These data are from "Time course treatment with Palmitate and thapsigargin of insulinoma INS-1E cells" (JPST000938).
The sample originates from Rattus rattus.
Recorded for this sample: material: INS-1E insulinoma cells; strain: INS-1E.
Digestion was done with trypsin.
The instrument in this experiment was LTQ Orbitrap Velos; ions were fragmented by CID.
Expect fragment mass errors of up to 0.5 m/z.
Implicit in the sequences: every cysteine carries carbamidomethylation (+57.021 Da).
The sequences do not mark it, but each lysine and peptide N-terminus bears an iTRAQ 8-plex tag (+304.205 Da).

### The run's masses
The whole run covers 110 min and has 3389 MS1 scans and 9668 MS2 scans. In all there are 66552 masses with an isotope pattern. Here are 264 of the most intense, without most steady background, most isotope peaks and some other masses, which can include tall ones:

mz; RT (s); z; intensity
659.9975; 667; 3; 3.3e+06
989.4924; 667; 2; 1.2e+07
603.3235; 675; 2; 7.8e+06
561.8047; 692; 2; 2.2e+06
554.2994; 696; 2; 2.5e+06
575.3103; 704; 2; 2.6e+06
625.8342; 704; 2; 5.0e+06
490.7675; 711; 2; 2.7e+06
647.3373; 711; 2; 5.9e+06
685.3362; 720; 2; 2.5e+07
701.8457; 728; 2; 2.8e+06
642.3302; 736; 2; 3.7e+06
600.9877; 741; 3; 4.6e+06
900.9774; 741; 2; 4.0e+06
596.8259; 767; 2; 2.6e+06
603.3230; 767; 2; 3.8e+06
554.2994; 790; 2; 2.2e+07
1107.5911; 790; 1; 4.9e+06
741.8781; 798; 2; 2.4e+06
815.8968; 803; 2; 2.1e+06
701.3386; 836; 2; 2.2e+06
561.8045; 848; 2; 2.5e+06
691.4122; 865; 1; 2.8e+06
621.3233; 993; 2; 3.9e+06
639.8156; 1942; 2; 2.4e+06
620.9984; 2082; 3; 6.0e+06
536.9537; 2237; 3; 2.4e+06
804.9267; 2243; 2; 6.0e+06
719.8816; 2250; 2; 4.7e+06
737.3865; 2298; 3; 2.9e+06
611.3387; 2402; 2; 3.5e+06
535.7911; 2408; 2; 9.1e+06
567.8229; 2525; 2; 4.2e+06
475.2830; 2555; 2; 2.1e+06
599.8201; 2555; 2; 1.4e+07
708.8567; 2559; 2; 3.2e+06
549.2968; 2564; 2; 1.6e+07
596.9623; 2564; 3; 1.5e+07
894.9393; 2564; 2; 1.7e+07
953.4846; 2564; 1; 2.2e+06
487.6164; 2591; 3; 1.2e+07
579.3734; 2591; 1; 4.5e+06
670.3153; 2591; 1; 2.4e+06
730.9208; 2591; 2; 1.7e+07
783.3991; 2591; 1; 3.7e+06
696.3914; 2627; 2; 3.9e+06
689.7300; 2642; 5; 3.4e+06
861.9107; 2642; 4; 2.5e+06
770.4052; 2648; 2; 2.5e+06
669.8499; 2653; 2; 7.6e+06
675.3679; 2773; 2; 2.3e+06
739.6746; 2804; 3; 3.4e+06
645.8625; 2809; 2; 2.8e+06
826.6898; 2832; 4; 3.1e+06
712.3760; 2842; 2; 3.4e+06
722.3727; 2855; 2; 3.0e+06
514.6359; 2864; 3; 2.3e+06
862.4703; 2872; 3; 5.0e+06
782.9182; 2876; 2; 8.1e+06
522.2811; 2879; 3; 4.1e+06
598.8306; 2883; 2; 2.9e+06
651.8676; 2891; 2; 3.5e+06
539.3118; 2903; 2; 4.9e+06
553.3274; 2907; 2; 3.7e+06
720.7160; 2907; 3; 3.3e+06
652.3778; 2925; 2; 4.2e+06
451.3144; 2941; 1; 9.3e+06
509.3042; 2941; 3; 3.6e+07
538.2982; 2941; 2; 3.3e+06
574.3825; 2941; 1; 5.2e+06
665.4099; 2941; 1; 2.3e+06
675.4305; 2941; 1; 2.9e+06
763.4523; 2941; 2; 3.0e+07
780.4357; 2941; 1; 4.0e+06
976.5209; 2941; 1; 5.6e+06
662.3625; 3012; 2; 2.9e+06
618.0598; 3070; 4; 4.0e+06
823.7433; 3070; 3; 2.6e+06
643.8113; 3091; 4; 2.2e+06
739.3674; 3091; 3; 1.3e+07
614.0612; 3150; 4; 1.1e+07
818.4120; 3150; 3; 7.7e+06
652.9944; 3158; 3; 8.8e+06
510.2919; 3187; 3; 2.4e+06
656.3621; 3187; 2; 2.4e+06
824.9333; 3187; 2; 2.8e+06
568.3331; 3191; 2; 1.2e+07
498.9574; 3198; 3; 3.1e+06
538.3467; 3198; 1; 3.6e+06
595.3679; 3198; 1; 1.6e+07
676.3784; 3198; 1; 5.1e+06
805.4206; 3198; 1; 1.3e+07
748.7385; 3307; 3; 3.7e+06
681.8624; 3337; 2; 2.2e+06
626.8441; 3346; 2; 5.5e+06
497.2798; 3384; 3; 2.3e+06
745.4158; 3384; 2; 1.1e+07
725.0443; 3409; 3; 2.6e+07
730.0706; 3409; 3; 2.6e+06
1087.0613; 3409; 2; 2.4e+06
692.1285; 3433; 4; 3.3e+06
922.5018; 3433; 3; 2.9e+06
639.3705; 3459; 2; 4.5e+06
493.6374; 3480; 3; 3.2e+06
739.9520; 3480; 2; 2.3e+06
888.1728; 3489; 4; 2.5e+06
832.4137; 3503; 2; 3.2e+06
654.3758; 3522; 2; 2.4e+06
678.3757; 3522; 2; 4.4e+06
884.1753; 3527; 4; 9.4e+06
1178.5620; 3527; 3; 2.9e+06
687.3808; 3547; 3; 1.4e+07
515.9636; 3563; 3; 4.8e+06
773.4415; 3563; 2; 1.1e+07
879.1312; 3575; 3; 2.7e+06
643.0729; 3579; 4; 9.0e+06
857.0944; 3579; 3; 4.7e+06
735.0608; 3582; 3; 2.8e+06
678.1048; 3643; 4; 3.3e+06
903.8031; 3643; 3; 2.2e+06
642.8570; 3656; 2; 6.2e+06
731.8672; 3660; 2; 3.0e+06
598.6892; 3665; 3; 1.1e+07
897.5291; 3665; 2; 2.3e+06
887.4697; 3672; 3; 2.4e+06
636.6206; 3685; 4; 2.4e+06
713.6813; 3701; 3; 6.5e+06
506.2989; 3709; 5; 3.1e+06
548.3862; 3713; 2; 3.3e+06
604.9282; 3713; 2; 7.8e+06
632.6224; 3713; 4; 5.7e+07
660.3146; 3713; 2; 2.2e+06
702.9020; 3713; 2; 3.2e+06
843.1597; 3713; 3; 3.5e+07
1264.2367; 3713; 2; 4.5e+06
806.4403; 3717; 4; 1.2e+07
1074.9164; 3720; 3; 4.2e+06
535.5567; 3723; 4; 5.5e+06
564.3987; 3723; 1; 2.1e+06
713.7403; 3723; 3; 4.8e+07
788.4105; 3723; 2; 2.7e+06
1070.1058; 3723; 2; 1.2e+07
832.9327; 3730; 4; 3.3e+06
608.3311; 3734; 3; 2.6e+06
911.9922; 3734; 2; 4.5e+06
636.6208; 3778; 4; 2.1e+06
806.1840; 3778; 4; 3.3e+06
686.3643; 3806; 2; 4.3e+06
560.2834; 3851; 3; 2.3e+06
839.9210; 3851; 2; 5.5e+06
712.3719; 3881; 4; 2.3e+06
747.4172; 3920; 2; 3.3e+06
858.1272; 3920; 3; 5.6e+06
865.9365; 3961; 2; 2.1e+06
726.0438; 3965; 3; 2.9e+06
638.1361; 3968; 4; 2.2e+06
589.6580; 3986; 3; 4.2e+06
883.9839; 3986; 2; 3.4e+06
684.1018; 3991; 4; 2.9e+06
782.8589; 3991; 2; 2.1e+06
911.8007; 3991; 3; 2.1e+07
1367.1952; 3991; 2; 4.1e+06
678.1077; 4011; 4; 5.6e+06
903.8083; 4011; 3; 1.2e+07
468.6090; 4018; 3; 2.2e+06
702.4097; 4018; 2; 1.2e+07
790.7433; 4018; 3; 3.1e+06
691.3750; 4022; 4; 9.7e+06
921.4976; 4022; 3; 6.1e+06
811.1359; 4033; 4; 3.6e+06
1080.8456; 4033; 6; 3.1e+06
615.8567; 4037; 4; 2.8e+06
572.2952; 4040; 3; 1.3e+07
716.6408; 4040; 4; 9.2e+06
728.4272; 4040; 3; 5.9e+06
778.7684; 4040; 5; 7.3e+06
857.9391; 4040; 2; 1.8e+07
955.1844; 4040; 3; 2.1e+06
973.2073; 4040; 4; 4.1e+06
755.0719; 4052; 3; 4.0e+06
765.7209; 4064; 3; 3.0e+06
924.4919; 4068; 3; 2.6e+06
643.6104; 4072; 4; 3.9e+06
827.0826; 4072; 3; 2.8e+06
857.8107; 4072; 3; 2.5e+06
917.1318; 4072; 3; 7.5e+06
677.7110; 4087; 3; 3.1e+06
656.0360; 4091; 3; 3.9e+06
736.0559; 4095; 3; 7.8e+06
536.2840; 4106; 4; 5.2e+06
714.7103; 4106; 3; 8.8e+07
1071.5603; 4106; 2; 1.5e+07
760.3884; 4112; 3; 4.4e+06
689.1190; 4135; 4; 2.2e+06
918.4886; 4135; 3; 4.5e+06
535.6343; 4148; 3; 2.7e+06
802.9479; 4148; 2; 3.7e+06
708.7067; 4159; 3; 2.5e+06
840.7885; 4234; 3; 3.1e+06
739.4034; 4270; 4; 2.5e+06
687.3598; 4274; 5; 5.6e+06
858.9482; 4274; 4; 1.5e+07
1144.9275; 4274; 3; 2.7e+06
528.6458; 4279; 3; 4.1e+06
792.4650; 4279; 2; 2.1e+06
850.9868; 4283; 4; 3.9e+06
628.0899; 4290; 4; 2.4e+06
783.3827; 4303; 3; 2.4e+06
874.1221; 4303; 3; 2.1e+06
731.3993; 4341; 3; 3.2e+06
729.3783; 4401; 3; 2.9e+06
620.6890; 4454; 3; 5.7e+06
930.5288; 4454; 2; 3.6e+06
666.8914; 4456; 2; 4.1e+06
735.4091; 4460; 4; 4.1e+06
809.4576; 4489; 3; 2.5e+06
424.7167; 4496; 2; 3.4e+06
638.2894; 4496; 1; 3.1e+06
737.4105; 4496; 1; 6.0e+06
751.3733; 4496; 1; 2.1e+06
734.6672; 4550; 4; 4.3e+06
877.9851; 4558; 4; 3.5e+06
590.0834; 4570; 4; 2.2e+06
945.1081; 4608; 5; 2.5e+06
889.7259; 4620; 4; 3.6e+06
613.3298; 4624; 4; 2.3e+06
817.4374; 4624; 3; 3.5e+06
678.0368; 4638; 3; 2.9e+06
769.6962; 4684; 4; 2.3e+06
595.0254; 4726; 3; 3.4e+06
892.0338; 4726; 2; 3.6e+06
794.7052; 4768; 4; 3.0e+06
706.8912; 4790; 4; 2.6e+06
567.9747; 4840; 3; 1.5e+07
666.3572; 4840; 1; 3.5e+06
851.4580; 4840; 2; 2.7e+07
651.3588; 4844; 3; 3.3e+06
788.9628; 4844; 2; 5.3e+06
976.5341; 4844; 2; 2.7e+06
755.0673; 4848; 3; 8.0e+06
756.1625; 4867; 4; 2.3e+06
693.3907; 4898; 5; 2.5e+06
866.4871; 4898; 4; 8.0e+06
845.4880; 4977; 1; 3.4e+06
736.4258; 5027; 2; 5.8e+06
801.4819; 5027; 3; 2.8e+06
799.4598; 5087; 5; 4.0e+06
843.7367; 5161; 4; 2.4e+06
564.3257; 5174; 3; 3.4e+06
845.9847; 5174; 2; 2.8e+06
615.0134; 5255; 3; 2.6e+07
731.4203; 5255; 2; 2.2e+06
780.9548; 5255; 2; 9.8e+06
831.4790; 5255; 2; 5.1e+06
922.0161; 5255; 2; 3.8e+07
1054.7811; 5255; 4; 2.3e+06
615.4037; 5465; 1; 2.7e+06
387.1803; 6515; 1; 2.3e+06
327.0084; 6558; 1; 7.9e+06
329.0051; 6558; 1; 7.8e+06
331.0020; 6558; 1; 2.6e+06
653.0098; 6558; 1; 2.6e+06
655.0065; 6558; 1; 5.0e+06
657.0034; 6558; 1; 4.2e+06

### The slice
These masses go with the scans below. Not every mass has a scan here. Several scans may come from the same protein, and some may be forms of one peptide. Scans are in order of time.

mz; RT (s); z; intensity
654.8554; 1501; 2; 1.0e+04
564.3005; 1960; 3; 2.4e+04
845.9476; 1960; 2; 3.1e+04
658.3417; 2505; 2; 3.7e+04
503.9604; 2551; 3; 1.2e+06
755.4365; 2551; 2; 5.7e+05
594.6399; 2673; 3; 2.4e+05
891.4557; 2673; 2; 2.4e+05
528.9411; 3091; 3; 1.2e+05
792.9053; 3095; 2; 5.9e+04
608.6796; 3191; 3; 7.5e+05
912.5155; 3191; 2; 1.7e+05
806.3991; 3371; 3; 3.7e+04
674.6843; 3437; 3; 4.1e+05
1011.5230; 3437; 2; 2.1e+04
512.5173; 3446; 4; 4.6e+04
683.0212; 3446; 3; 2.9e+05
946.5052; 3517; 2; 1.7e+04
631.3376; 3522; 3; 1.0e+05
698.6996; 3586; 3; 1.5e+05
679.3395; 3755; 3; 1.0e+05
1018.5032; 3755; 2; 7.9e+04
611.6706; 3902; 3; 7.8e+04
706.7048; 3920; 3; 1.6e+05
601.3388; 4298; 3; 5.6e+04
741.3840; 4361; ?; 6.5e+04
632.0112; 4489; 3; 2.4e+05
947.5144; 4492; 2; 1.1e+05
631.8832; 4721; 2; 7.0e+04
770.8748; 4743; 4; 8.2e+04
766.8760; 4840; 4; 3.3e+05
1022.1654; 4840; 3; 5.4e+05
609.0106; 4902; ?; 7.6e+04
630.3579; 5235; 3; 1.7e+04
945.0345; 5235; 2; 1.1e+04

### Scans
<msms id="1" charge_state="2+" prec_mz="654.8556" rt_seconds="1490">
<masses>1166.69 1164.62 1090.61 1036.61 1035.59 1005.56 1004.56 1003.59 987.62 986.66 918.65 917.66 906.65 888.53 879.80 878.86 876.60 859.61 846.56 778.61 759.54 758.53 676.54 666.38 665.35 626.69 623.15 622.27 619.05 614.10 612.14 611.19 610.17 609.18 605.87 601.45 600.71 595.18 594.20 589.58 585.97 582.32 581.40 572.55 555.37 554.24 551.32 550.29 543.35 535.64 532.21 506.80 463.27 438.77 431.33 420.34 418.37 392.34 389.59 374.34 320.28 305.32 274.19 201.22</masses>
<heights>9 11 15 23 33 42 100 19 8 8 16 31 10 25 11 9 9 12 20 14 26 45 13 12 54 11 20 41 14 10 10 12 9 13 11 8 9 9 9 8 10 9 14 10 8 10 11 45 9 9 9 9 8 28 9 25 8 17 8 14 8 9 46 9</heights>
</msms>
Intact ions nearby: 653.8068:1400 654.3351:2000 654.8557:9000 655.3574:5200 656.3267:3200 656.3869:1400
Suggested sequence: SASDLQEVR
Estimated probability: 99%
From: Zinc finger ZZ-type and EF-hand domain containing 1 (Zzef1, D3ZG78, Rattus norvegicus)
Marked peaks:
* 274.19 = y2
* 392.34 = b1
* 463.27 = b2
* 550.29 = b3
* 551.32 = b3 iso1
* 665.35 = b4
* 666.38 = b4 iso1
* 778.61 = b5
* 846.56 = y7
* 888.53 = b6-H2O
* 906.65 = b6
* 917.66 = y8
* 918.65 = y8 iso1
* 1035.59 = b7
* 1036.61 = b7 iso1

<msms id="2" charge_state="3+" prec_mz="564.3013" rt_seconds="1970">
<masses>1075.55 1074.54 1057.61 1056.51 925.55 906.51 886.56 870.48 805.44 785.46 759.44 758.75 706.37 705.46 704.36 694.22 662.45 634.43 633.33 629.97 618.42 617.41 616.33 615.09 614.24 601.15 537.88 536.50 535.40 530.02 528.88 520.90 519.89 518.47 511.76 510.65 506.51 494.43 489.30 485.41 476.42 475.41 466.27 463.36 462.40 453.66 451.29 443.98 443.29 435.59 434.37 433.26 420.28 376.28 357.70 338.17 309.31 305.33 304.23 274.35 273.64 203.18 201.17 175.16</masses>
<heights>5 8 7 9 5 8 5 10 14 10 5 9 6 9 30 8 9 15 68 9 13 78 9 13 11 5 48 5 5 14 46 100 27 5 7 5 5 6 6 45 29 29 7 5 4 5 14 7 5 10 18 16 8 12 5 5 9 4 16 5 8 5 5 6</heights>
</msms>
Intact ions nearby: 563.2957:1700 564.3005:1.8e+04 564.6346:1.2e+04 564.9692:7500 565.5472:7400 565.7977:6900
Suggested sequence: AVAAPATTAAEEER
Estimated probability: 99%
From: Large neutral amino acids transporter small subunit 1 (Slc7a5, Q63016, Rattus norvegicus)
Marked peaks:
* 175.16 = y1
* 304.23 = y2
* 309.31 = b4++
* 376.28 = b1
* 433.26 = y3
* 443.98 = b7++
* 453.66 = y8++
* 475.41 = b2
* 485.41 = b8-H2O++
* 489.30 = y9++
* 494.43 = b8++
* 518.47 = a3
* 520.90 = b9-H2O++
* 528.88 = y10-H2O++
* 537.88 = y10++
* 617.41 = b4
* 618.42 = b4 iso1
* 629.97 = b11++
* 633.33 = y5
* 634.43 = y5 iso1
* 694.22 = b12++
* 704.36 = y6
* 705.46 = y6 iso1
* 758.75 = b13++
* 785.46 = b6
* 805.44 = y7
* 886.56 = b7
* 906.51 = y8
* 1056.51 = y10-H2O
* 1057.61 = y10-H2O iso1
* 1074.54 = y10
* 1075.55 = y10 iso1

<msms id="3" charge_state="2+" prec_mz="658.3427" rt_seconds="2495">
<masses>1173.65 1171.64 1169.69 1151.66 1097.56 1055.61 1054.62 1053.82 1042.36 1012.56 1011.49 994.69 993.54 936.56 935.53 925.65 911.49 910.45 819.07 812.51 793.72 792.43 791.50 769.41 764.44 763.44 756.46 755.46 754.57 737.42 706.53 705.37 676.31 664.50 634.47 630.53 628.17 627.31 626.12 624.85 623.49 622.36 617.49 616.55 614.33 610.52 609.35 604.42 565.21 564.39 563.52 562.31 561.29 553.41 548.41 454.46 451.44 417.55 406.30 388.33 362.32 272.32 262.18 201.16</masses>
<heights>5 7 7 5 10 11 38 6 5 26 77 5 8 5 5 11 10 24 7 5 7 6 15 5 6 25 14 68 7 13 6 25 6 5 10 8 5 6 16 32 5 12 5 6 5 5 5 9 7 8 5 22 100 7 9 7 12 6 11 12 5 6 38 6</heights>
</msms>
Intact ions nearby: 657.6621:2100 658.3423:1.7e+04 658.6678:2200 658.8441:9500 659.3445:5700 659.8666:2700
Suggested sequence: TFSDGLESR
Estimated probability: 99%
From: DLG associated protein 5 (Dlgap5, F7F1S0, Rattus norvegicus)
Marked peaks:
* 262.18 = y2
* 406.30 = b1
* 553.41 = b2
* 561.29 = y5
* 562.31 = y5 iso1
* 622.36 = b3-H2O
* 623.49 = b3-H2O iso1
* 676.31 = y6
* 737.42 = b4-H2O
* 755.46 = b4
* 756.46 = b4 iso1
* 763.44 = y7
* 764.44 = y7 iso1
* 812.51 = b5
* 910.45 = y8
* 911.49 = y8 iso1
* 925.65 = b6
* 1054.62 = b7
* 1055.61 = b7 iso1

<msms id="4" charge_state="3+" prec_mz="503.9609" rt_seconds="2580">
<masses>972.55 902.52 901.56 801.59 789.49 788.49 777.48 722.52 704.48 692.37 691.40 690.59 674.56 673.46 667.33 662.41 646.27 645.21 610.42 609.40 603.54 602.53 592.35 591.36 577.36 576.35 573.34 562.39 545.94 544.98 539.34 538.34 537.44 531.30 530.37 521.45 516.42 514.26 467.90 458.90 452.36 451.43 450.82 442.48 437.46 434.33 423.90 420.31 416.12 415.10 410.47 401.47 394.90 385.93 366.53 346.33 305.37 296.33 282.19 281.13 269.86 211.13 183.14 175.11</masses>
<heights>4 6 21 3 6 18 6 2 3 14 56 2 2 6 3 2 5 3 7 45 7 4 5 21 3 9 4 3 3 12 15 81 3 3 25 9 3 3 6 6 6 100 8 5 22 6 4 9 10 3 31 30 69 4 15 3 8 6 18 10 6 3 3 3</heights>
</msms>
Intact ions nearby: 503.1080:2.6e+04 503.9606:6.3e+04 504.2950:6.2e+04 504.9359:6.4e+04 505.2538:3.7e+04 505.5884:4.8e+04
Suggested sequence: EAADPLASK
Estimated probability: 99%
From: Coatomer subunit beta (Copb1, P23514, Rattus norvegicus)
Marked peaks:
* 346.33 = b4++
* 394.90 = b5++
* 401.47 = y5-H2O++
* 410.47 = y5++
* 451.43 = y1 or b6++
* 467.90 = y6++
* 521.45 = b8-H2O++
* 538.34 = y2
* 539.34 = y2 iso1
* 576.35 = b3
* 577.36 = b3 iso1
* 591.36 = y3-H2O
* 609.40 = y3
* 610.42 = y3 iso1
* 691.40 = b4
* 692.37 = b4 iso1
* 704.48 = y4-H2O
* 722.52 = y4
* 788.49 = b5
* 789.49 = b5 iso1
* 801.59 = y5-H2O
* 901.56 = b6
* 902.52 = b6 iso1
* 972.55 = b7

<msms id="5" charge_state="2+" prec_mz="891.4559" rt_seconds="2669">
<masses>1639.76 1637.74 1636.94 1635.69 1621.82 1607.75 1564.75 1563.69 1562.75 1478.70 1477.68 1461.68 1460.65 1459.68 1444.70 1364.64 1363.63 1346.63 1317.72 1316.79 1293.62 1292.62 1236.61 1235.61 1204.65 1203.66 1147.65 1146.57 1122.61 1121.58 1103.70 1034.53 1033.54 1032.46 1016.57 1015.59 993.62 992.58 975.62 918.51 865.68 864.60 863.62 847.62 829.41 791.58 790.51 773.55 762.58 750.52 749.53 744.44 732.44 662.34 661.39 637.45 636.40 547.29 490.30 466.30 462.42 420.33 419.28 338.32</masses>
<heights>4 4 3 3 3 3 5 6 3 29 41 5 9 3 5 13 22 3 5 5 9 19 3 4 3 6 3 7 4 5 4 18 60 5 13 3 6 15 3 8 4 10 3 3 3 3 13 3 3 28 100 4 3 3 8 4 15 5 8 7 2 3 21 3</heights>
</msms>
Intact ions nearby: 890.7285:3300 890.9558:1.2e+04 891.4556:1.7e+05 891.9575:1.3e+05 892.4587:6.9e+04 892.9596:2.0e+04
Suggested sequence: NAGNEQDLGIQYR
Estimated probability: 99%
From: Catenin alpha-1 (Ctnna1, Q5U302, Rattus norvegicus)
Marked peaks:
* 338.32 = y2
* 419.28 = b1
* 420.33 = b1 iso1
* 462.42 = a2
* 466.30 = y3
* 490.30 = b2
* 547.29 = b3
* 636.40 = y5
* 637.45 = y5 iso1
* 661.39 = b4
* 662.34 = b4 iso1
* 732.44 = y6-NH3
* 749.53 = y6
* 750.52 = y6 iso1
* 762.58 = a5
* 773.55 = b5-NH3
* 790.51 = b5
* 791.58 = b5 iso1
* 864.60 = y7
* 865.68 = y7 iso1
* 918.51 = b6
* 975.62 = y8-NH3
* 992.58 = y8
* 993.62 = y8 iso1
* 1015.59 = b7-H2O
* 1016.57 = b7-NH3
* 1033.54 = b7
* 1034.53 = b7 iso1
* 1103.70 = y9-H2O
* 1121.58 = y9
* 1122.61 = y9 iso1
* 1146.57 = b8
* 1147.65 = b8 iso1
* 1203.66 = b9
* 1204.65 = b9 iso1
* 1235.61 = y10
* 1236.61 = y10 iso1
* 1292.62 = y11
* 1293.62 = y11 iso1
* 1316.79 = b10
* 1317.72 = b10 iso1
* 1346.63 = y12-NH3
* 1363.63 = y12
* 1364.64 = y12 iso1
* 1444.70 = b11
* 1607.75 = b12

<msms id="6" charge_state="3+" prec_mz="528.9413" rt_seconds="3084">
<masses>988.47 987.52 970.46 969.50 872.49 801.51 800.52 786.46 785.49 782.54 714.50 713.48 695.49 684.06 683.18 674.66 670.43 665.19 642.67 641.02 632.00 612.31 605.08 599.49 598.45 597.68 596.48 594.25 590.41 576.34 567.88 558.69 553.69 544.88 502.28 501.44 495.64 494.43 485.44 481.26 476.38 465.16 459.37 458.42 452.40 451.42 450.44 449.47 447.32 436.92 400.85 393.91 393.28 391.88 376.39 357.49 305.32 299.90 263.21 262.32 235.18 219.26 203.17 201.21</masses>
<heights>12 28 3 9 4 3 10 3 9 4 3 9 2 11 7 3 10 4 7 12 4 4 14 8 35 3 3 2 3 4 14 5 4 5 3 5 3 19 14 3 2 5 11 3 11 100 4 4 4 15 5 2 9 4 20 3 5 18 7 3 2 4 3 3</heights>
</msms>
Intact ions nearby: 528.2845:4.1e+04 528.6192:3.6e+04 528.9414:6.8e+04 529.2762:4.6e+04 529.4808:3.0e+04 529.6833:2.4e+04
Suggested sequence: AM[+15.9949]FDSDFK
Estimated probability: 98%
From: PCI domain-containing protein 2 (Pcid2, A0ABK0LYJ9, Rattus norvegicus)
Marked peaks:
* 299.90 = y2++
* 376.39 = b1
* 393.28 = b4++
* 400.85 = y4++
* 436.92 = b5++
* 451.42 = y1
* 452.40 = y1 iso1
* 458.42 = y5++
* 485.44 = b6-H2O++
* 494.43 = b6++
* 567.88 = b7++
* 598.45 = y2
* 599.49 = y2 iso1
* 670.43 = b3
* 695.49 = y3-H2O
* 713.48 = y3
* 714.50 = y3 iso1
* 782.54 = y4-H2O
* 785.49 = b4
* 786.46 = b4 iso1
* 800.52 = y4
* 801.51 = y4 iso1
* 872.49 = b5
* 969.50 = b6-H2O
* 970.46 = b6-H2O iso1
* 987.52 = b6
* 988.47 = b6 iso1

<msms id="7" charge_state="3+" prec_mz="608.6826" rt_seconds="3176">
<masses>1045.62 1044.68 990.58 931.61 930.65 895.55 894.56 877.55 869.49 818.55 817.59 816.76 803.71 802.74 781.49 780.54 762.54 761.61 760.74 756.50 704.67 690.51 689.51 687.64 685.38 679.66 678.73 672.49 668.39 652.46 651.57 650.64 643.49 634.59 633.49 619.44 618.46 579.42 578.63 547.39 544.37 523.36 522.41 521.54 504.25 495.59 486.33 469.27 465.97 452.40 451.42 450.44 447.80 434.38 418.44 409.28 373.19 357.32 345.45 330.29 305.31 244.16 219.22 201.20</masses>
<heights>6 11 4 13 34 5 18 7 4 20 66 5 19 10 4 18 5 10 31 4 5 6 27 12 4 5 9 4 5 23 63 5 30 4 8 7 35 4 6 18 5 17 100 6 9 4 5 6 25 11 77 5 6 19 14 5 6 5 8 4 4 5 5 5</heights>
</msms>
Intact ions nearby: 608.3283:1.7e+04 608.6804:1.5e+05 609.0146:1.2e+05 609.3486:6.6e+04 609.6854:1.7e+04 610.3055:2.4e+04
Suggested sequence: ELAAQLNEEAK
Estimated probability: 99%
From: FACT complex subunit (Supt16h, D4A4J0, Rattus norvegicus)
Marked peaks:
* 345.45 = b4++
* 409.28 = b5++
* 434.38 = b1
* 447.80 = y5++
* 451.42 = y1
* 452.40 = y1 iso1
* 465.97 = b6++
* 504.25 = y6++
* 522.41 = y2
* 523.36 = y2 iso1
* 547.39 = b2
* 618.46 = b3
* 619.44 = b3 iso1
* 633.49 = y3-H2O
* 634.59 = y3-H2O iso1
* 651.57 = y3
* 652.46 = y3 iso1
* 678.73 = b10-H2O++
* 687.64 = b10++
* 689.51 = b4
* 690.51 = b4 iso1
* 780.54 = y4
* 781.49 = y4 iso1
* 817.59 = b5
* 818.55 = b5 iso1
* 877.55 = y5-NH3
* 894.56 = y5
* 895.55 = y5 iso1
* 930.65 = b6
* 931.61 = b6 iso1
* 990.58 = y6-NH3
* 1044.68 = b7
* 1045.62 = b7 iso1

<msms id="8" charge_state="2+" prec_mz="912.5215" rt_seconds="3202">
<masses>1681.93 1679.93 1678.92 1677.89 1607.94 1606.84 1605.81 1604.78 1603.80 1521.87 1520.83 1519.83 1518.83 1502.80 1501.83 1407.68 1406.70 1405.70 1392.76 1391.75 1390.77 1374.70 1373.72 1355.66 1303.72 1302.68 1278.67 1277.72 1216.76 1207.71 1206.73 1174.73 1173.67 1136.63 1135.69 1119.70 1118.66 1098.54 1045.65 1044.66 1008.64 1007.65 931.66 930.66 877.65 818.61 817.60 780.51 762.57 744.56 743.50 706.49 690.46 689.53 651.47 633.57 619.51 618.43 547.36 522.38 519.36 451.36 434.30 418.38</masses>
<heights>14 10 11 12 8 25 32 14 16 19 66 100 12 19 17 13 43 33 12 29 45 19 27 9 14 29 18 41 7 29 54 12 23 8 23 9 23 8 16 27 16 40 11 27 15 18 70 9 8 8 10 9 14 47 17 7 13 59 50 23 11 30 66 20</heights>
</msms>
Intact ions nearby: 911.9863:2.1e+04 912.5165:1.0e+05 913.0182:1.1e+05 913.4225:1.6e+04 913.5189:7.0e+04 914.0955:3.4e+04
Same neutral mass as scan 7, at another charge and at about the same time. Recurring here: scan 7's b4, b5, b6, b7, y1, y2, y3 and y4.
Suggested sequence: ELAAQLNEEAK
Estimated probability: 99%
From: FACT complex subunit (Supt16h, D4A4J0, Rattus norvegicus)
Marked peaks:
* 434.30 = b1
* 451.36 = y1
* 519.36 = a2
* 522.38 = y2
* 547.36 = b2
* 618.43 = b3
* 619.51 = b3 iso1
* 633.57 = y3-H2O
* 651.47 = y3
* 689.53 = b4
* 690.46 = b4 iso1
* 762.57 = y4-H2O
* 780.51 = y4
* 817.60 = b5
* 818.61 = b5 iso1
* 930.66 = b6
* 931.66 = b6 iso1
* 1007.65 = y6
* 1008.64 = y6 iso1
* 1044.66 = b7
* 1045.65 = b7 iso1
* 1118.66 = y7-NH3
* 1119.70 = y7-NH3 iso1
* 1135.69 = y7
* 1136.63 = y7 iso1
* 1173.67 = b8
* 1174.73 = b8 iso1
* 1206.73 = y8
* 1207.71 = y8 iso1
* 1277.72 = y9
* 1278.67 = y9 iso1
* 1302.68 = b9
* 1303.72 = b9 iso1
* 1355.66 = b10-H2O
* 1373.72 = b10
* 1374.70 = b10 iso1
* 1390.77 = y10
* 1391.75 = y10 iso1

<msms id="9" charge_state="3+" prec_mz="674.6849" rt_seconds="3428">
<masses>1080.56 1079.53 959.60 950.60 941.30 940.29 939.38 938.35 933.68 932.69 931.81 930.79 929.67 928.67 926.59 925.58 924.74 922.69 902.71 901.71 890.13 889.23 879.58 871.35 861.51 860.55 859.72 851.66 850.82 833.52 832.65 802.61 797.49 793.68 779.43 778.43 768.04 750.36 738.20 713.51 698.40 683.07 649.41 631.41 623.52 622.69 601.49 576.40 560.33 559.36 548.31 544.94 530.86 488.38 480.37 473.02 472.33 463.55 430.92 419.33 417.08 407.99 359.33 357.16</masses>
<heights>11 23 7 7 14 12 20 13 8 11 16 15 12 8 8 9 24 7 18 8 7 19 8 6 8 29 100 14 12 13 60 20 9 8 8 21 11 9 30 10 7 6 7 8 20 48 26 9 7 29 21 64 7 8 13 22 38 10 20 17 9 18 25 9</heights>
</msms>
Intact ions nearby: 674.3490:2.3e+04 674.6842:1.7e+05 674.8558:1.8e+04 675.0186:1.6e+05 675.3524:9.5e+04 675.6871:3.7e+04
Suggested sequence: NETETAEERVAELAR
Estimated probability: 99%
From: Golgin B1 (Golgb1, G3V6A8, Rattus norvegicus)
Marked peaks:
* 359.33 = y3
* 407.99 = y7++
* 419.33 = b1
* 472.33 = y8++
* 488.38 = y4
* 548.31 = b2
* 559.36 = y5
* 560.33 = y5 iso1
* 622.69 = y11++
* 631.41 = b3-H2O
* 649.41 = b3
* 683.07 = b9++
* 738.20 = y13++
* 768.04 = b11++
* 778.43 = b4
* 779.43 = b4 iso1
* 797.49 = y7-NH3
* 802.61 = y14++
* 832.65 = b12++
* 879.58 = b5
* 889.23 = b13++
* 924.74 = b14++
* 950.60 = b6
* 1079.53 = b7
* 1080.56 = b7 iso1

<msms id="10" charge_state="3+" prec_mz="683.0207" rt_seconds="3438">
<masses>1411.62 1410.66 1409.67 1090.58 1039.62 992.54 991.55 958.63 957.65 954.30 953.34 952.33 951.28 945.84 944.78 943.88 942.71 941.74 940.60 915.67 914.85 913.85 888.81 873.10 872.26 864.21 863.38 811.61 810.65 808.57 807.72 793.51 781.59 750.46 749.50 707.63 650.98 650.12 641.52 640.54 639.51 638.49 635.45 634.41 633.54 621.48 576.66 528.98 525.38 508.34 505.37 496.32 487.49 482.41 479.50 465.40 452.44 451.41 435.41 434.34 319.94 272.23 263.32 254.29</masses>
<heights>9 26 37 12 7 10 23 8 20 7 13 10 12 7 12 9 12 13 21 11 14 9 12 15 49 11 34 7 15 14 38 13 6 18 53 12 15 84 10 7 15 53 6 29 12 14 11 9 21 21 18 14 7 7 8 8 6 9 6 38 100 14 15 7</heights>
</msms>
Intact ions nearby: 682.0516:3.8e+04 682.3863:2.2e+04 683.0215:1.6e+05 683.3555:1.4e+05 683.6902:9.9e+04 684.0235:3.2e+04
Suggested sequence: EAEDNQVFGDLPRPR
Estimated probability: 99%
From: AKT1 substrate 1 (Proline-rich) (Predicted), isoform CRA_e (Akt1s1_predicted, A6JAT0, Rattus norvegicus)
Marked peaks:
* 254.29 = y2-H2O
* 263.32 = y4++
* 272.23 = y2
* 319.94 = y5++ or y8+++
* 434.34 = b1
* 435.41 = b1 iso1
* 479.50 = y8++
* 496.32 = b6++
* 505.37 = b2
* 508.34 = y4-NH3
* 525.38 = y4
* 528.98 = y9++
* 621.48 = y5-NH3
* 634.41 = b3
* 635.45 = b3 iso1
* 638.49 = y5
* 639.51 = y5 iso1
* 650.12 = y11++
* 707.63 = y12++
* 749.50 = b4
* 750.46 = b4 iso1
* 793.51 = y7-NH3
* 807.72 = y14++
* 810.65 = b12++ or y7
* 863.38 = b5
* 864.21 = b5 iso1
* 888.81 = b13++
* 940.60 = y8-NH3
* 941.74 = y8-NH3 iso1
* 957.65 = y8
* 958.63 = y8 iso1
* 991.55 = b6
* 992.54 = b6 iso1
* 1039.62 = y9-NH3
* 1090.58 = b7
* 1409.67 = b10
* 1410.66 = b10 iso1

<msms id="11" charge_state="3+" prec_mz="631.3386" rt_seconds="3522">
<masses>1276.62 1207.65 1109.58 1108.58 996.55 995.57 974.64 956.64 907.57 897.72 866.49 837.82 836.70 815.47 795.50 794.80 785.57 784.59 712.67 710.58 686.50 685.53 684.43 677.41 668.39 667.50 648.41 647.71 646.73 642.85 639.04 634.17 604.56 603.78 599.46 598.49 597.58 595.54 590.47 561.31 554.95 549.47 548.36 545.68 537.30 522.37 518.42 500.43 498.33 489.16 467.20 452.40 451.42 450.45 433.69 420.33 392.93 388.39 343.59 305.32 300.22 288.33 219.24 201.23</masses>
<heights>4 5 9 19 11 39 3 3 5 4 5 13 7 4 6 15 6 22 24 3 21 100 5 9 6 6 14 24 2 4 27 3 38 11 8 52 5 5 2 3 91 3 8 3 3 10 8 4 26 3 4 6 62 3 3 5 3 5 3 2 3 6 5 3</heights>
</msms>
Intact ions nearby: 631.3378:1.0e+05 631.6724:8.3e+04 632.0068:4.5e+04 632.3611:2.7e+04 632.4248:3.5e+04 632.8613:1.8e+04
Suggested sequence: DGASCAELVSFK
Estimated probability: 99%
From: PCI domain-containing protein 2 (Pcid2, A0ABK0LYJ9, Rattus norvegicus)
Marked peaks:
* 392.93 = y4++
* 420.33 = b1
* 451.42 = y1
* 452.40 = y1 iso1
* 498.33 = b7++
* 548.36 = b3
* 554.95 = b8++
* 598.49 = y2
* 599.46 = y2 iso1
* 604.56 = b9++
* 639.04 = b10-H2O++
* 647.71 = b10++
* 667.50 = y3-H2O
* 685.53 = y3
* 686.50 = y3 iso1
* 712.67 = b11-H2O++
* 784.59 = y4
* 785.57 = y4 iso1
* 795.50 = b5
* 866.49 = b6
* 897.72 = y5
* 995.57 = b7
* 996.55 = b7 iso1
* 1108.58 = b8
* 1109.58 = b8 iso1
* 1207.65 = b9

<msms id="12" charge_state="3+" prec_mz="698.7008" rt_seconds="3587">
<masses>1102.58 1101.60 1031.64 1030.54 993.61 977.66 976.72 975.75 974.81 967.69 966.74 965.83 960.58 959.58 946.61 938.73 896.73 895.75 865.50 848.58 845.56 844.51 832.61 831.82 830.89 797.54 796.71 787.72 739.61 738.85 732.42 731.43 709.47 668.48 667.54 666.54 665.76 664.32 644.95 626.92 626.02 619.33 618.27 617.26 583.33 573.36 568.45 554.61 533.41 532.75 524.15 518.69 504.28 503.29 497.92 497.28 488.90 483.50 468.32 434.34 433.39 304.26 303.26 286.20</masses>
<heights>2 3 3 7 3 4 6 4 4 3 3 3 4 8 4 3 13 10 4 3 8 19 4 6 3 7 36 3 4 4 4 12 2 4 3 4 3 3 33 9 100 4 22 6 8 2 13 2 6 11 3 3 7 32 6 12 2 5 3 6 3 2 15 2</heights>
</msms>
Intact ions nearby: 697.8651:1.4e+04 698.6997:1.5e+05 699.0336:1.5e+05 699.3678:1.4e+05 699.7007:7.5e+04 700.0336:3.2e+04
Suggested sequence: ERFQQAADLIDAEQR
Estimated probability: 99%
From: Protein strawberry notch homolog 1 (Sbno1, Q5BJL5, Rattus norvegicus)
Marked peaks:
* 286.20 = y2-NH3
* 303.26 = y2
* 434.34 = b1
* 497.28 = b5++
* 503.29 = y4
* 504.28 = y4 iso1
* 532.75 = b6++
* 568.45 = b7++
* 573.36 = b2-NH3
* 618.27 = y5
* 619.33 = y5 iso1
* 626.02 = b8++
* 709.47 = a3
* 731.43 = y6
* 732.42 = y6 iso1
* 796.71 = b11++
* 844.51 = y7
* 845.56 = y7 iso1
* 865.50 = b4
* 896.73 = b13++
* 959.58 = y8
* 993.61 = b5
* 1030.54 = y9
* 1031.64 = y9 iso1
* 1101.60 = y10
* 1102.58 = y10 iso1

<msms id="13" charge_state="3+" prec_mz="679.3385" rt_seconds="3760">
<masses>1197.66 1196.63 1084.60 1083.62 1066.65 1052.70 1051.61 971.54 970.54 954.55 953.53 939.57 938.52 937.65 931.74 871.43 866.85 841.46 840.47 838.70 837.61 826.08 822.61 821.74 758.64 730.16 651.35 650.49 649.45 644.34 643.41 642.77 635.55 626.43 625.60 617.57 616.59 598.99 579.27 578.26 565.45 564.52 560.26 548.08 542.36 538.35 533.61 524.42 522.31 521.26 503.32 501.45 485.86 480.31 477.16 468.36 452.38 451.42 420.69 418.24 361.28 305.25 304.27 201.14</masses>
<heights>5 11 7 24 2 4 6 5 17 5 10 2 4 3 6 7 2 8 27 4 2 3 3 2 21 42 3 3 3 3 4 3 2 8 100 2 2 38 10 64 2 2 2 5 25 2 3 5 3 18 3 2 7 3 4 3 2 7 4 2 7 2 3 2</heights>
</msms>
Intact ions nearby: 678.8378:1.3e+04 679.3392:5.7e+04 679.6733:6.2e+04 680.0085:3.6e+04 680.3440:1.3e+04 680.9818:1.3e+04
Suggested sequence: YSNSDVIIYVGCGER
Estimated probability: 99%
From: V-type proton ATPase catalytic subunit A (Atp6v1a, A0A1W2Q641, Rattus norvegicus)
Marked peaks:
* 304.27 = y2
* 361.28 = y3
* 420.69 = y7++
* 468.36 = b1
* 503.32 = y4-H2O
* 521.26 = y4
* 522.31 = y4 iso1
* 542.36 = b7++
* 560.26 = y5-H2O
* 578.26 = y5
* 579.27 = y5 iso1
* 598.99 = b8++
* 730.16 = b10++
* 758.64 = b11++
* 840.47 = y7
* 841.46 = y7 iso1
* 871.43 = b5
* 953.53 = y8
* 954.55 = y8 iso1
* 970.54 = b6
* 971.54 = b6 iso1
* 1083.62 = b7
* 1084.60 = b7 iso1
* 1196.63 = b8
* 1197.66 = b8 iso1

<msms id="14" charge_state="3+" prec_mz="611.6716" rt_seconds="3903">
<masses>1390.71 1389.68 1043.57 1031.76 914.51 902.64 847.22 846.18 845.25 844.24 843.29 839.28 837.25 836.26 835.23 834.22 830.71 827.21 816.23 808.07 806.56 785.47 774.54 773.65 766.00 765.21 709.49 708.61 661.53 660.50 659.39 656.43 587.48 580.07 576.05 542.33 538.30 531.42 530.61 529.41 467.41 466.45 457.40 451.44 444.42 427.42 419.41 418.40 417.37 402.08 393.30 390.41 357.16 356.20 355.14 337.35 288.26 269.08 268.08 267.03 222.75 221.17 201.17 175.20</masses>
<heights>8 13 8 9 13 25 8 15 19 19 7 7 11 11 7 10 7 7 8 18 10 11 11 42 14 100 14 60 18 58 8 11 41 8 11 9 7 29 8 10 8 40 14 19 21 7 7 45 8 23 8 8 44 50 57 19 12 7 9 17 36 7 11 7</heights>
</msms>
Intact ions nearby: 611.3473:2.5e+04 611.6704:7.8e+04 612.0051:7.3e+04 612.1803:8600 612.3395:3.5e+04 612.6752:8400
Suggested sequence: ILELEEENDRLR
Estimated probability: 99%
From: Golgin B1 (Golgb1, G3V6A8, Rattus norvegicus)
Marked peaks:
* 175.20 = y1
* 222.75 = y3++
* 288.26 = y2
* 337.35 = y5++
* 390.41 = a1
* 402.08 = y6++
* 418.40 = b1
* 419.41 = b1 iso1
* 427.42 = y3-NH3
* 444.42 = y3
* 457.40 = y7-H2O++
* 466.45 = y7++
* 531.42 = b2
* 542.33 = y4-NH3
* 587.48 = y9++
* 656.43 = y5-NH3
* 660.50 = b3
* 661.53 = b3 iso1
* 708.61 = y11++
* 773.65 = b10++ or b4
* 785.47 = y6-NH3
* 902.64 = b5
* 914.51 = y7-NH3
* 1031.76 = b6
* 1043.57 = y8-NH3
* 1389.68 = b9
* 1390.71 = b9 iso1

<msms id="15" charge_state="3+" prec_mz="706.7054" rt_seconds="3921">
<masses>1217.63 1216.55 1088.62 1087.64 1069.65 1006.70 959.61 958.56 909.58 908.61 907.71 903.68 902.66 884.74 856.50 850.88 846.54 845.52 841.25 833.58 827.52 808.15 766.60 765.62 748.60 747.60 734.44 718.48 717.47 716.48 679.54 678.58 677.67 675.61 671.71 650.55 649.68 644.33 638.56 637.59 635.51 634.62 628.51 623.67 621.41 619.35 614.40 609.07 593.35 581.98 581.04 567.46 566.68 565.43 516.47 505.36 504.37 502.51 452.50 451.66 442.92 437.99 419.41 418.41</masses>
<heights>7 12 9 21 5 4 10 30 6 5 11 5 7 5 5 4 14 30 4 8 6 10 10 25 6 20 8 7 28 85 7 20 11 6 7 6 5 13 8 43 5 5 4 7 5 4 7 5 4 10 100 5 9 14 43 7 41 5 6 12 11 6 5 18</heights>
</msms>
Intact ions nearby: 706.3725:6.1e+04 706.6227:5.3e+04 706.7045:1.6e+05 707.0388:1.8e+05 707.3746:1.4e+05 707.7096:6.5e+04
Suggested sequence: IFLSHEELEPDSIER
Estimated probability: 99%
From: Multidrug resistance-associated protein 1 (Abcc1, Q8CG09, Rattus norvegicus)
Marked peaks:
* 418.41 = b1
* 419.41 = b1 iso1
* 504.37 = y4
* 505.36 = y4 iso1
* 516.47 = b6++
* 565.43 = b2
* 581.04 = b7++
* 609.07 = y10++
* 619.35 = y5
* 637.59 = b8++
* 650.55 = a3
* 677.67 = y11++
* 678.58 = b3
* 679.54 = b3 iso1
* 716.48 = y6
* 717.47 = y6 iso1
* 747.60 = b4-H2O
* 748.60 = b4-H2O iso1
* 765.62 = b4
* 766.60 = b4 iso1
* 808.15 = b11++
* 827.52 = y7-H2O
* 845.52 = y7
* 846.54 = y7 iso1
* 902.66 = b5
* 903.68 = b5 iso1
* 958.56 = y8
* 959.61 = y8 iso1
* 1069.65 = y9-H2O
* 1087.64 = y9
* 1088.62 = y9 iso1
* 1216.55 = y10
* 1217.63 = y10 iso1

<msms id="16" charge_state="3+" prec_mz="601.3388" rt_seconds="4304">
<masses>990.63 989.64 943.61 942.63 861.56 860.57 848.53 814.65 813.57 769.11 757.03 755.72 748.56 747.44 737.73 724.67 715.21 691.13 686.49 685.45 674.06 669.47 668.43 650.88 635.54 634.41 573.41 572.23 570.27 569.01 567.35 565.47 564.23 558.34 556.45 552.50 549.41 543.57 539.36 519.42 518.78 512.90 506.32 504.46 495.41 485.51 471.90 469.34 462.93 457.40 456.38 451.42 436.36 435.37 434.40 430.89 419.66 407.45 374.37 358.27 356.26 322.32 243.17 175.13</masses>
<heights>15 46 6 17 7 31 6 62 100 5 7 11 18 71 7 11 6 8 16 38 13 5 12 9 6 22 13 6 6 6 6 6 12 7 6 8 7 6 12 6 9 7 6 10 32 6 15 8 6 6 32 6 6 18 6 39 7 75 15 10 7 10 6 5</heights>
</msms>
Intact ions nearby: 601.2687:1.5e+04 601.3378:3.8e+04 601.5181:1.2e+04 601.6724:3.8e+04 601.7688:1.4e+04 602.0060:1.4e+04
Suggested sequence: EAELLEPLM[+15.9949]PAIR
Estimated probability: 99%
From: Coatomer subunit beta (Copb1, P23514, Rattus norvegicus)
Marked peaks:
* 175.13 = y1
* 374.37 = b4++
* 407.45 = y7++
* 430.89 = b5++
* 434.40 = b1
* 456.38 = y4
* 457.40 = y4 iso1
* 471.90 = y8++
* 495.41 = b6++
* 519.42 = y9-H2O++
* 634.41 = b3
* 635.54 = b3 iso1
* 674.06 = b9++
* 747.44 = b4
* 748.56 = b4 iso1
* 813.57 = y7
* 860.57 = b5
* 861.56 = b5 iso1
* 942.63 = y8
* 943.61 = y8 iso1
* 989.64 = b6
* 990.63 = b6 iso1

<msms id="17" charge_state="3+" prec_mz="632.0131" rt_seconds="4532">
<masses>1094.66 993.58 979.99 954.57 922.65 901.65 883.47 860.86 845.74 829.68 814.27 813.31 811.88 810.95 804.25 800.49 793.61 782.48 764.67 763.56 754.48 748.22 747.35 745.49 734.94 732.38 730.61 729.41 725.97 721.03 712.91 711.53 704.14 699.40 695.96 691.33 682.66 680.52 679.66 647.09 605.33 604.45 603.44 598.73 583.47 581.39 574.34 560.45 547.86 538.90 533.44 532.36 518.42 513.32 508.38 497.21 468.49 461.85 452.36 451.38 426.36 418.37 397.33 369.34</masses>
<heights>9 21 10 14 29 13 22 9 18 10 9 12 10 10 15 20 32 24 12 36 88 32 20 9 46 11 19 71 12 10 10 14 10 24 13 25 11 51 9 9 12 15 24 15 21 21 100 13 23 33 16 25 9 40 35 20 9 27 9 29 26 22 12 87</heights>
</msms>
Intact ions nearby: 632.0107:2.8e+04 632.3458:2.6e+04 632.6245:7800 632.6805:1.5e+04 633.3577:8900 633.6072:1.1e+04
Suggested sequence: LYVLEATATDSGPPR
Estimated probability: 99%
From: Neurobeachin-like 2 (Nbeal2, A0A8I6A0G8, Rattus norvegicus)
Marked peaks:
* 369.34 = y3
* 418.37 = b1
* 426.36 = y4
* 451.38 = y9++
* 513.32 = y5
* 538.90 = b7-H2O++
* 547.86 = b7++
* 581.39 = b2
* 583.47 = b8++
* 680.52 = b3
* 729.41 = y7
* 730.61 = y7 iso1
* 734.94 = b11++
* 754.48 = b12-H2O++
* 763.56 = b12++
* 793.61 = b4
* 800.49 = y8
* 922.65 = b5
* 993.58 = b6
* 1094.66 = b7

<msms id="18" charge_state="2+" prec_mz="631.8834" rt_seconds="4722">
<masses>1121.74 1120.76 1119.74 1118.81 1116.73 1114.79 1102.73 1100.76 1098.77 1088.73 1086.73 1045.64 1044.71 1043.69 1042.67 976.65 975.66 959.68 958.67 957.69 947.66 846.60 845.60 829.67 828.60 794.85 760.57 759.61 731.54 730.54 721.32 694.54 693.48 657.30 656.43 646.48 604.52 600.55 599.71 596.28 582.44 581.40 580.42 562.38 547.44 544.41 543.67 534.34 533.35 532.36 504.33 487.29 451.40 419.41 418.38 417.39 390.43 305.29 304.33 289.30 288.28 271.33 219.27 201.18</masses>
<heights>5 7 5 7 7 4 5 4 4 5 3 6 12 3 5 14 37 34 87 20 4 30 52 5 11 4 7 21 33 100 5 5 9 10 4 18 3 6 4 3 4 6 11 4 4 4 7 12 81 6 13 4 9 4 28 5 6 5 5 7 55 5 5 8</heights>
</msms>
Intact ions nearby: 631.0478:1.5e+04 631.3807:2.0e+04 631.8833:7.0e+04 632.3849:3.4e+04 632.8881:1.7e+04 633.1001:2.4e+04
Suggested sequence: LDLISELR
Estimated probability: 99%
From: WASH complex subunit 4 (Washc4, A0ABK0LHS6, Rattus norvegicus)
Marked peaks:
* 271.33 = y2-NH3
* 288.28 = y2
* 390.43 = a1
* 417.39 = y3
* 418.38 = b1
* 419.41 = b1 iso1
* 487.29 = y4-NH3
* 504.33 = y4
* 533.35 = b2
* 534.34 = b2 iso1
* 646.48 = b3
* 730.54 = y6
* 731.54 = y6 iso1
* 759.61 = b4
* 760.57 = b4 iso1
* 828.60 = b5-H2O
* 829.67 = b5-H2O iso1
* 845.60 = y7
* 947.66 = a6
* 957.69 = b6-H2O
* 975.66 = b6
* 976.65 = b6 iso1
* 1088.73 = b7

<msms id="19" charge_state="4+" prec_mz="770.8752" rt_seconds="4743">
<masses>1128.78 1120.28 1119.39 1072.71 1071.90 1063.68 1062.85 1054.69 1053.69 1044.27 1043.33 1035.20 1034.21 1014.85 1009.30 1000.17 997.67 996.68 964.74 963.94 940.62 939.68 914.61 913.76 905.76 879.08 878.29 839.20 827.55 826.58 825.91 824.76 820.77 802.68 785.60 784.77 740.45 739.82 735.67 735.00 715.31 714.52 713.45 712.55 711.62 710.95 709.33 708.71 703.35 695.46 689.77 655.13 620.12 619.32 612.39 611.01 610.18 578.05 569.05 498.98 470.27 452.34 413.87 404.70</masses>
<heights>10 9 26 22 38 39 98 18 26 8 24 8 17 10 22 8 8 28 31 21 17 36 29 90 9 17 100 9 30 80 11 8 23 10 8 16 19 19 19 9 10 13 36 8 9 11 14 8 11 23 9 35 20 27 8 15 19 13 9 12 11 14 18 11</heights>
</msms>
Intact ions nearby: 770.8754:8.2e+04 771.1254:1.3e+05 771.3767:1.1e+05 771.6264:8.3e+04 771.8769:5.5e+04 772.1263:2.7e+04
Suggested sequence: FCTLLGGTTADAM[+15.9949]CP[+15.9949]ILEFEADRR
Estimated probability: 60%
From: ATPase H+ transporting V0 subunit D1 (Atp6v0d1, F7FFW7, Rattus norvegicus), if the peptide is right
Marked peaks:
* 452.34 = b1
* 612.39 = b2
* 695.46 = b3-H2O
* 711.62 = y11++
* 713.45 = b3
* 714.52 = b3 iso1
* 820.77 = y13++
* 826.58 = b4
* 827.55 = b4 iso1
* 878.29 = y14++
* 913.76 = y15++
* 939.68 = b5
* 940.62 = b5 iso1
* 996.68 = b6
* 997.67 = b6 iso1
* 1014.85 = y17++ or b16-H2O++
* 1043.33 = y18++
* 1053.69 = b7
* 1054.69 = b7 iso1
* 1071.90 = y19++

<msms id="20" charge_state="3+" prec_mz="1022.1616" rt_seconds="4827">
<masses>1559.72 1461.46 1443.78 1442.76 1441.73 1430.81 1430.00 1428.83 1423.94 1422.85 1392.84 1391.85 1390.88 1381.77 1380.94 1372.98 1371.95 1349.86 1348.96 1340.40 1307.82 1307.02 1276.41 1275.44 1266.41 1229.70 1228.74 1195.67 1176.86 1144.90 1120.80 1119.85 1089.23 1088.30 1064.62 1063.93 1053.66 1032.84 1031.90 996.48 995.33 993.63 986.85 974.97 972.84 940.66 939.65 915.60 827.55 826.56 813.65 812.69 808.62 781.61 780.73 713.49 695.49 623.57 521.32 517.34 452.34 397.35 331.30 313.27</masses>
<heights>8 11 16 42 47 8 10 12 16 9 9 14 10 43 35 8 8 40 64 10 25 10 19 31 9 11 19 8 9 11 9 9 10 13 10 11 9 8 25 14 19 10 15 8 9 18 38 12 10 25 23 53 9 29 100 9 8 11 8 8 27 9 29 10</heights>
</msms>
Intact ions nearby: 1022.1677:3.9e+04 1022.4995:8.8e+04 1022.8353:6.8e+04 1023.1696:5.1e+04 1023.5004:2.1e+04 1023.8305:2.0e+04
Suggested sequence: FCTLLGGTTADAM[+15.9949]CPILEFEADRR
Estimated probability: 90%
From: ATPase H+ transporting V0 subunit D1 (Atp6v0d1, F7FFW7, Rattus norvegicus)
Marked peaks:
* 313.27 = y2-H2O
* 331.30 = y2
* 397.35 = y6++
* 452.34 = b1
* 517.34 = y4
* 623.57 = y10++
* 695.49 = b3-H2O
* 713.49 = b3
* 812.69 = y13++
* 826.56 = b4
* 827.55 = b4 iso1
* 939.65 = b5
* 940.66 = b5 iso1
* 1053.66 = b7
* 1176.86 = y21++
* 1228.74 = y10-NH3
* 1229.70 = y10-NH3 iso1
* 1441.73 = b11
* 1442.76 = b11 iso1

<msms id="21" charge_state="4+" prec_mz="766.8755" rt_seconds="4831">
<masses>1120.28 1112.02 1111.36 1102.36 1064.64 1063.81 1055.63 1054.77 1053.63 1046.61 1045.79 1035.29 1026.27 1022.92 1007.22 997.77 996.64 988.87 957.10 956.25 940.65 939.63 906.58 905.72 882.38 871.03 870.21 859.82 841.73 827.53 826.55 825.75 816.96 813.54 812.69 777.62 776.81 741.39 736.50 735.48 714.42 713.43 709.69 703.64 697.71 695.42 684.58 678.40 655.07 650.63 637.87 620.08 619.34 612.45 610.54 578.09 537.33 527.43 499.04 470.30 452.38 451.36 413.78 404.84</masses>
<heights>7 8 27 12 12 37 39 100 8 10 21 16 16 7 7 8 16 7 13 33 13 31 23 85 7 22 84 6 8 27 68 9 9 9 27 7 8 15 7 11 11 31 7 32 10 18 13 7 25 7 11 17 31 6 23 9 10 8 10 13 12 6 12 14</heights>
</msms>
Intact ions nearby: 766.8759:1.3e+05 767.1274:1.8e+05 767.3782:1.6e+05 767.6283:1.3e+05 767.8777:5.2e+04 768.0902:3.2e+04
The same neutral mass as scan 20, at another charge and at about the same time. Recurring here: that scan's b1, b3, b4, b5, b7 and y13++.
Suggested sequence: FCTLLGGTTADAM[+15.9949]CPILEFEADRR
Estimated probability: 99%
From: ATPase H+ transporting V0 subunit D1 (Atp6v0d1, F7FFW7, Rattus norvegicus)
Marked peaks:
* 452.38 = b1
* 612.45 = b2
* 695.42 = b3-H2O
* 713.43 = b3
* 714.42 = b3 iso1
* 776.81 = y12++
* 812.69 = y13++
* 826.55 = b4
* 827.53 = b4 iso1
* 870.21 = y14++
* 905.72 = y15++
* 939.63 = b5
* 940.65 = b5 iso1
* 956.25 = y16++
* 996.64 = b6
* 997.77 = b6 iso1
* 1035.29 = y18++
* 1053.63 = b7
* 1063.81 = y19++
* 1120.28 = y20++

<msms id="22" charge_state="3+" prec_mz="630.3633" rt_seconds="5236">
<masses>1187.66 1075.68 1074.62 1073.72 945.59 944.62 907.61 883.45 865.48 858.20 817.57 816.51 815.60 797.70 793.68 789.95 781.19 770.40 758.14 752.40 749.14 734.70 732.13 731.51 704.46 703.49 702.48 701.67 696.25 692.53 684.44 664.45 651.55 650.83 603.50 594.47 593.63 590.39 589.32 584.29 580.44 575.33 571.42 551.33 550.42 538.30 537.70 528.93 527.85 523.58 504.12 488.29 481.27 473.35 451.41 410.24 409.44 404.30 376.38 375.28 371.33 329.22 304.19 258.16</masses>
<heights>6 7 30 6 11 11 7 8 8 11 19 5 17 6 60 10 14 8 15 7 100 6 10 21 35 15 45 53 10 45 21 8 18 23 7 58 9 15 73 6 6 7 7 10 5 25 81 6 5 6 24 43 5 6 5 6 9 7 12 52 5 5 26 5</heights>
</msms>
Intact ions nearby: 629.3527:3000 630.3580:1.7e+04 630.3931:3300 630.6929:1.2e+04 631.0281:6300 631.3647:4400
Suggested sequence: AQAELQELLTIAER
Estimated probability: 90%
From: [histone H3]-trimethyl-L-lysine(4) demethylase (Kdm5c, A0ABK0LYB6, Rattus norvegicus)
Marked peaks:
* 304.19 = y2
* 375.28 = y3
* 409.44 = b5++
* 488.29 = y4
* 527.85 = y9-H2O++
* 537.70 = b7++
* 571.42 = y5-H2O
* 575.33 = b3
* 589.32 = y5
* 590.39 = y5 iso1
* 593.63 = y10++
* 594.47 = b8++
* 650.83 = b9++
* 684.44 = y6-H2O or y12-H2O++
* 692.53 = b10-H2O++
* 701.67 = b10++
* 702.48 = y6
* 703.49 = y6 iso1
* 704.46 = b4
* 749.14 = b11-H2O++
* 758.14 = b11++
* 793.68 = b12++
* 815.60 = y7
* 816.51 = y7 iso1
* 817.57 = b5
* 858.20 = b13++
* 944.62 = y8
* 945.59 = b6
* 1074.62 = b7
* 1075.68 = b7 iso1
* 1187.66 = b8

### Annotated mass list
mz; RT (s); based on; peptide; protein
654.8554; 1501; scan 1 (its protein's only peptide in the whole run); SASDLQEVR; Zzef1 (rests on one peptide)
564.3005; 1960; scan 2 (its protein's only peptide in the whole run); AVAAPATTAAEEER; Slc7a5 (rests on one peptide)
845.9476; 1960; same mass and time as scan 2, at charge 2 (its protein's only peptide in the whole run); AVAAPATTAAEEER; Slc7a5 (rests on one peptide)
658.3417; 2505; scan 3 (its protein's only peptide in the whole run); TFSDGLESR; Dlgap5 (rests on one peptide)
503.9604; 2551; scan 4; EAADPLASK; Copb1
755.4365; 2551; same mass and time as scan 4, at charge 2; EAADPLASK; Copb1
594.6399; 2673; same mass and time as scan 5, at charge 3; NAGNEQDLGIQYR; Ctnna1
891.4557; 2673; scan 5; NAGNEQDLGIQYR; Ctnna1
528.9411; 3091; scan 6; AM[+15.9949]FDSDFK; Pcid2
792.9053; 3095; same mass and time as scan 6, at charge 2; AM[+15.9949]FDSDFK; Pcid2
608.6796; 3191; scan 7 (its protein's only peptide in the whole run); ELAAQLNEEAK; Supt16h (rests on one peptide)
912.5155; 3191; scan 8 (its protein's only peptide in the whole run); ELAAQLNEEAK; Supt16h (rests on one peptide)
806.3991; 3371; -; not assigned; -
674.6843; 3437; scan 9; NETETAEERVAELAR; Golgb1
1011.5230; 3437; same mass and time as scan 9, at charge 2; NETETAEERVAELAR; Golgb1
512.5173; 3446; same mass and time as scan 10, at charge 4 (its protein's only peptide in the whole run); EAEDNQVFGDLPRPR; AKT1 substrate 1 (Proline-rich) (Predicted), isoform CRA_e (A6JAT0) (rests on one peptide)
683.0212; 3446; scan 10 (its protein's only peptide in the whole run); EAEDNQVFGDLPRPR; AKT1 substrate 1 (Proline-rich) (Predicted), isoform CRA_e (A6JAT0) (rests on one peptide)
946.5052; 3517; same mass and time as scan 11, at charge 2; DGASCAELVSFK; Pcid2
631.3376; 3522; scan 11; DGASCAELVSFK; Pcid2
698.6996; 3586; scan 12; ERFQQAADLIDAEQR; Sbno1
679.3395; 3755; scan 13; YSNSDVIIYVGCGER; Atp6v1a
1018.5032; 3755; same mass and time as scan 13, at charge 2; YSNSDVIIYVGCGER; Atp6v1a
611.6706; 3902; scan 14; ILELEEENDRLR; Golgb1
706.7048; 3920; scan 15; IFLSHEELEPDSIER; Abcc1
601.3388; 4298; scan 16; EAELLEPLM[+15.9949]PAIR; Copb1
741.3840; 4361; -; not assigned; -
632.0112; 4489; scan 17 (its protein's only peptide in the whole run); LYVLEATATDSGPPR; Nbeal2 (rests on one peptide)
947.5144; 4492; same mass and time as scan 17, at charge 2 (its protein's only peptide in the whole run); LYVLEATATDSGPPR; Nbeal2 (rests on one peptide)
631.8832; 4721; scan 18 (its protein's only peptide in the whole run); LDLISELR; Washc4 (rests on one peptide)
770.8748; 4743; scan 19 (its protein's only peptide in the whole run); FCTLLGGTTADAM[+15.9949]CP[+15.9949]ILEFEADRR (uncertain); Atp6v0d1, if the peptide is right (rests on one peptide)
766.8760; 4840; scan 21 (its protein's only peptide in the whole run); FCTLLGGTTADAM[+15.9949]CPILEFEADRR; Atp6v0d1 (rests on one peptide)
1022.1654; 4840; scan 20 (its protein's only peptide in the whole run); FCTLLGGTTADAM[+15.9949]CPILEFEADRR; Atp6v0d1 (rests on one peptide)
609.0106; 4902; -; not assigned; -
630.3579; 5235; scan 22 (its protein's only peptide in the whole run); AQAELQELLTIAER; Kdm5c (rests on one peptide)
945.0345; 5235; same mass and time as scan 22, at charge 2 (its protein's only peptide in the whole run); AQAELQELLTIAER; Kdm5c (rests on one peptide)

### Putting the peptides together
- Scans 4 and 16: 2 peptides of Coatomer subunit beta (Copb1, P23514, Rattus norvegicus). These scans cover residues 129-141 and 704-712 of its 953 residues.
- Scans 6 and 11: 2 peptides of PCI domain-containing protein 2 (Pcid2, A0ABK0LYJ9, Rattus norvegicus). These scans cover residues 21-32 and 220-227 of its 414 residues.
- Scans 9 and 14: 2 peptides of Golgin B1 (Golgb1, G3V6A8, Rattus norvegicus). These scans cover residues 1667-1678 and 2666-2680 of its 3228 residues.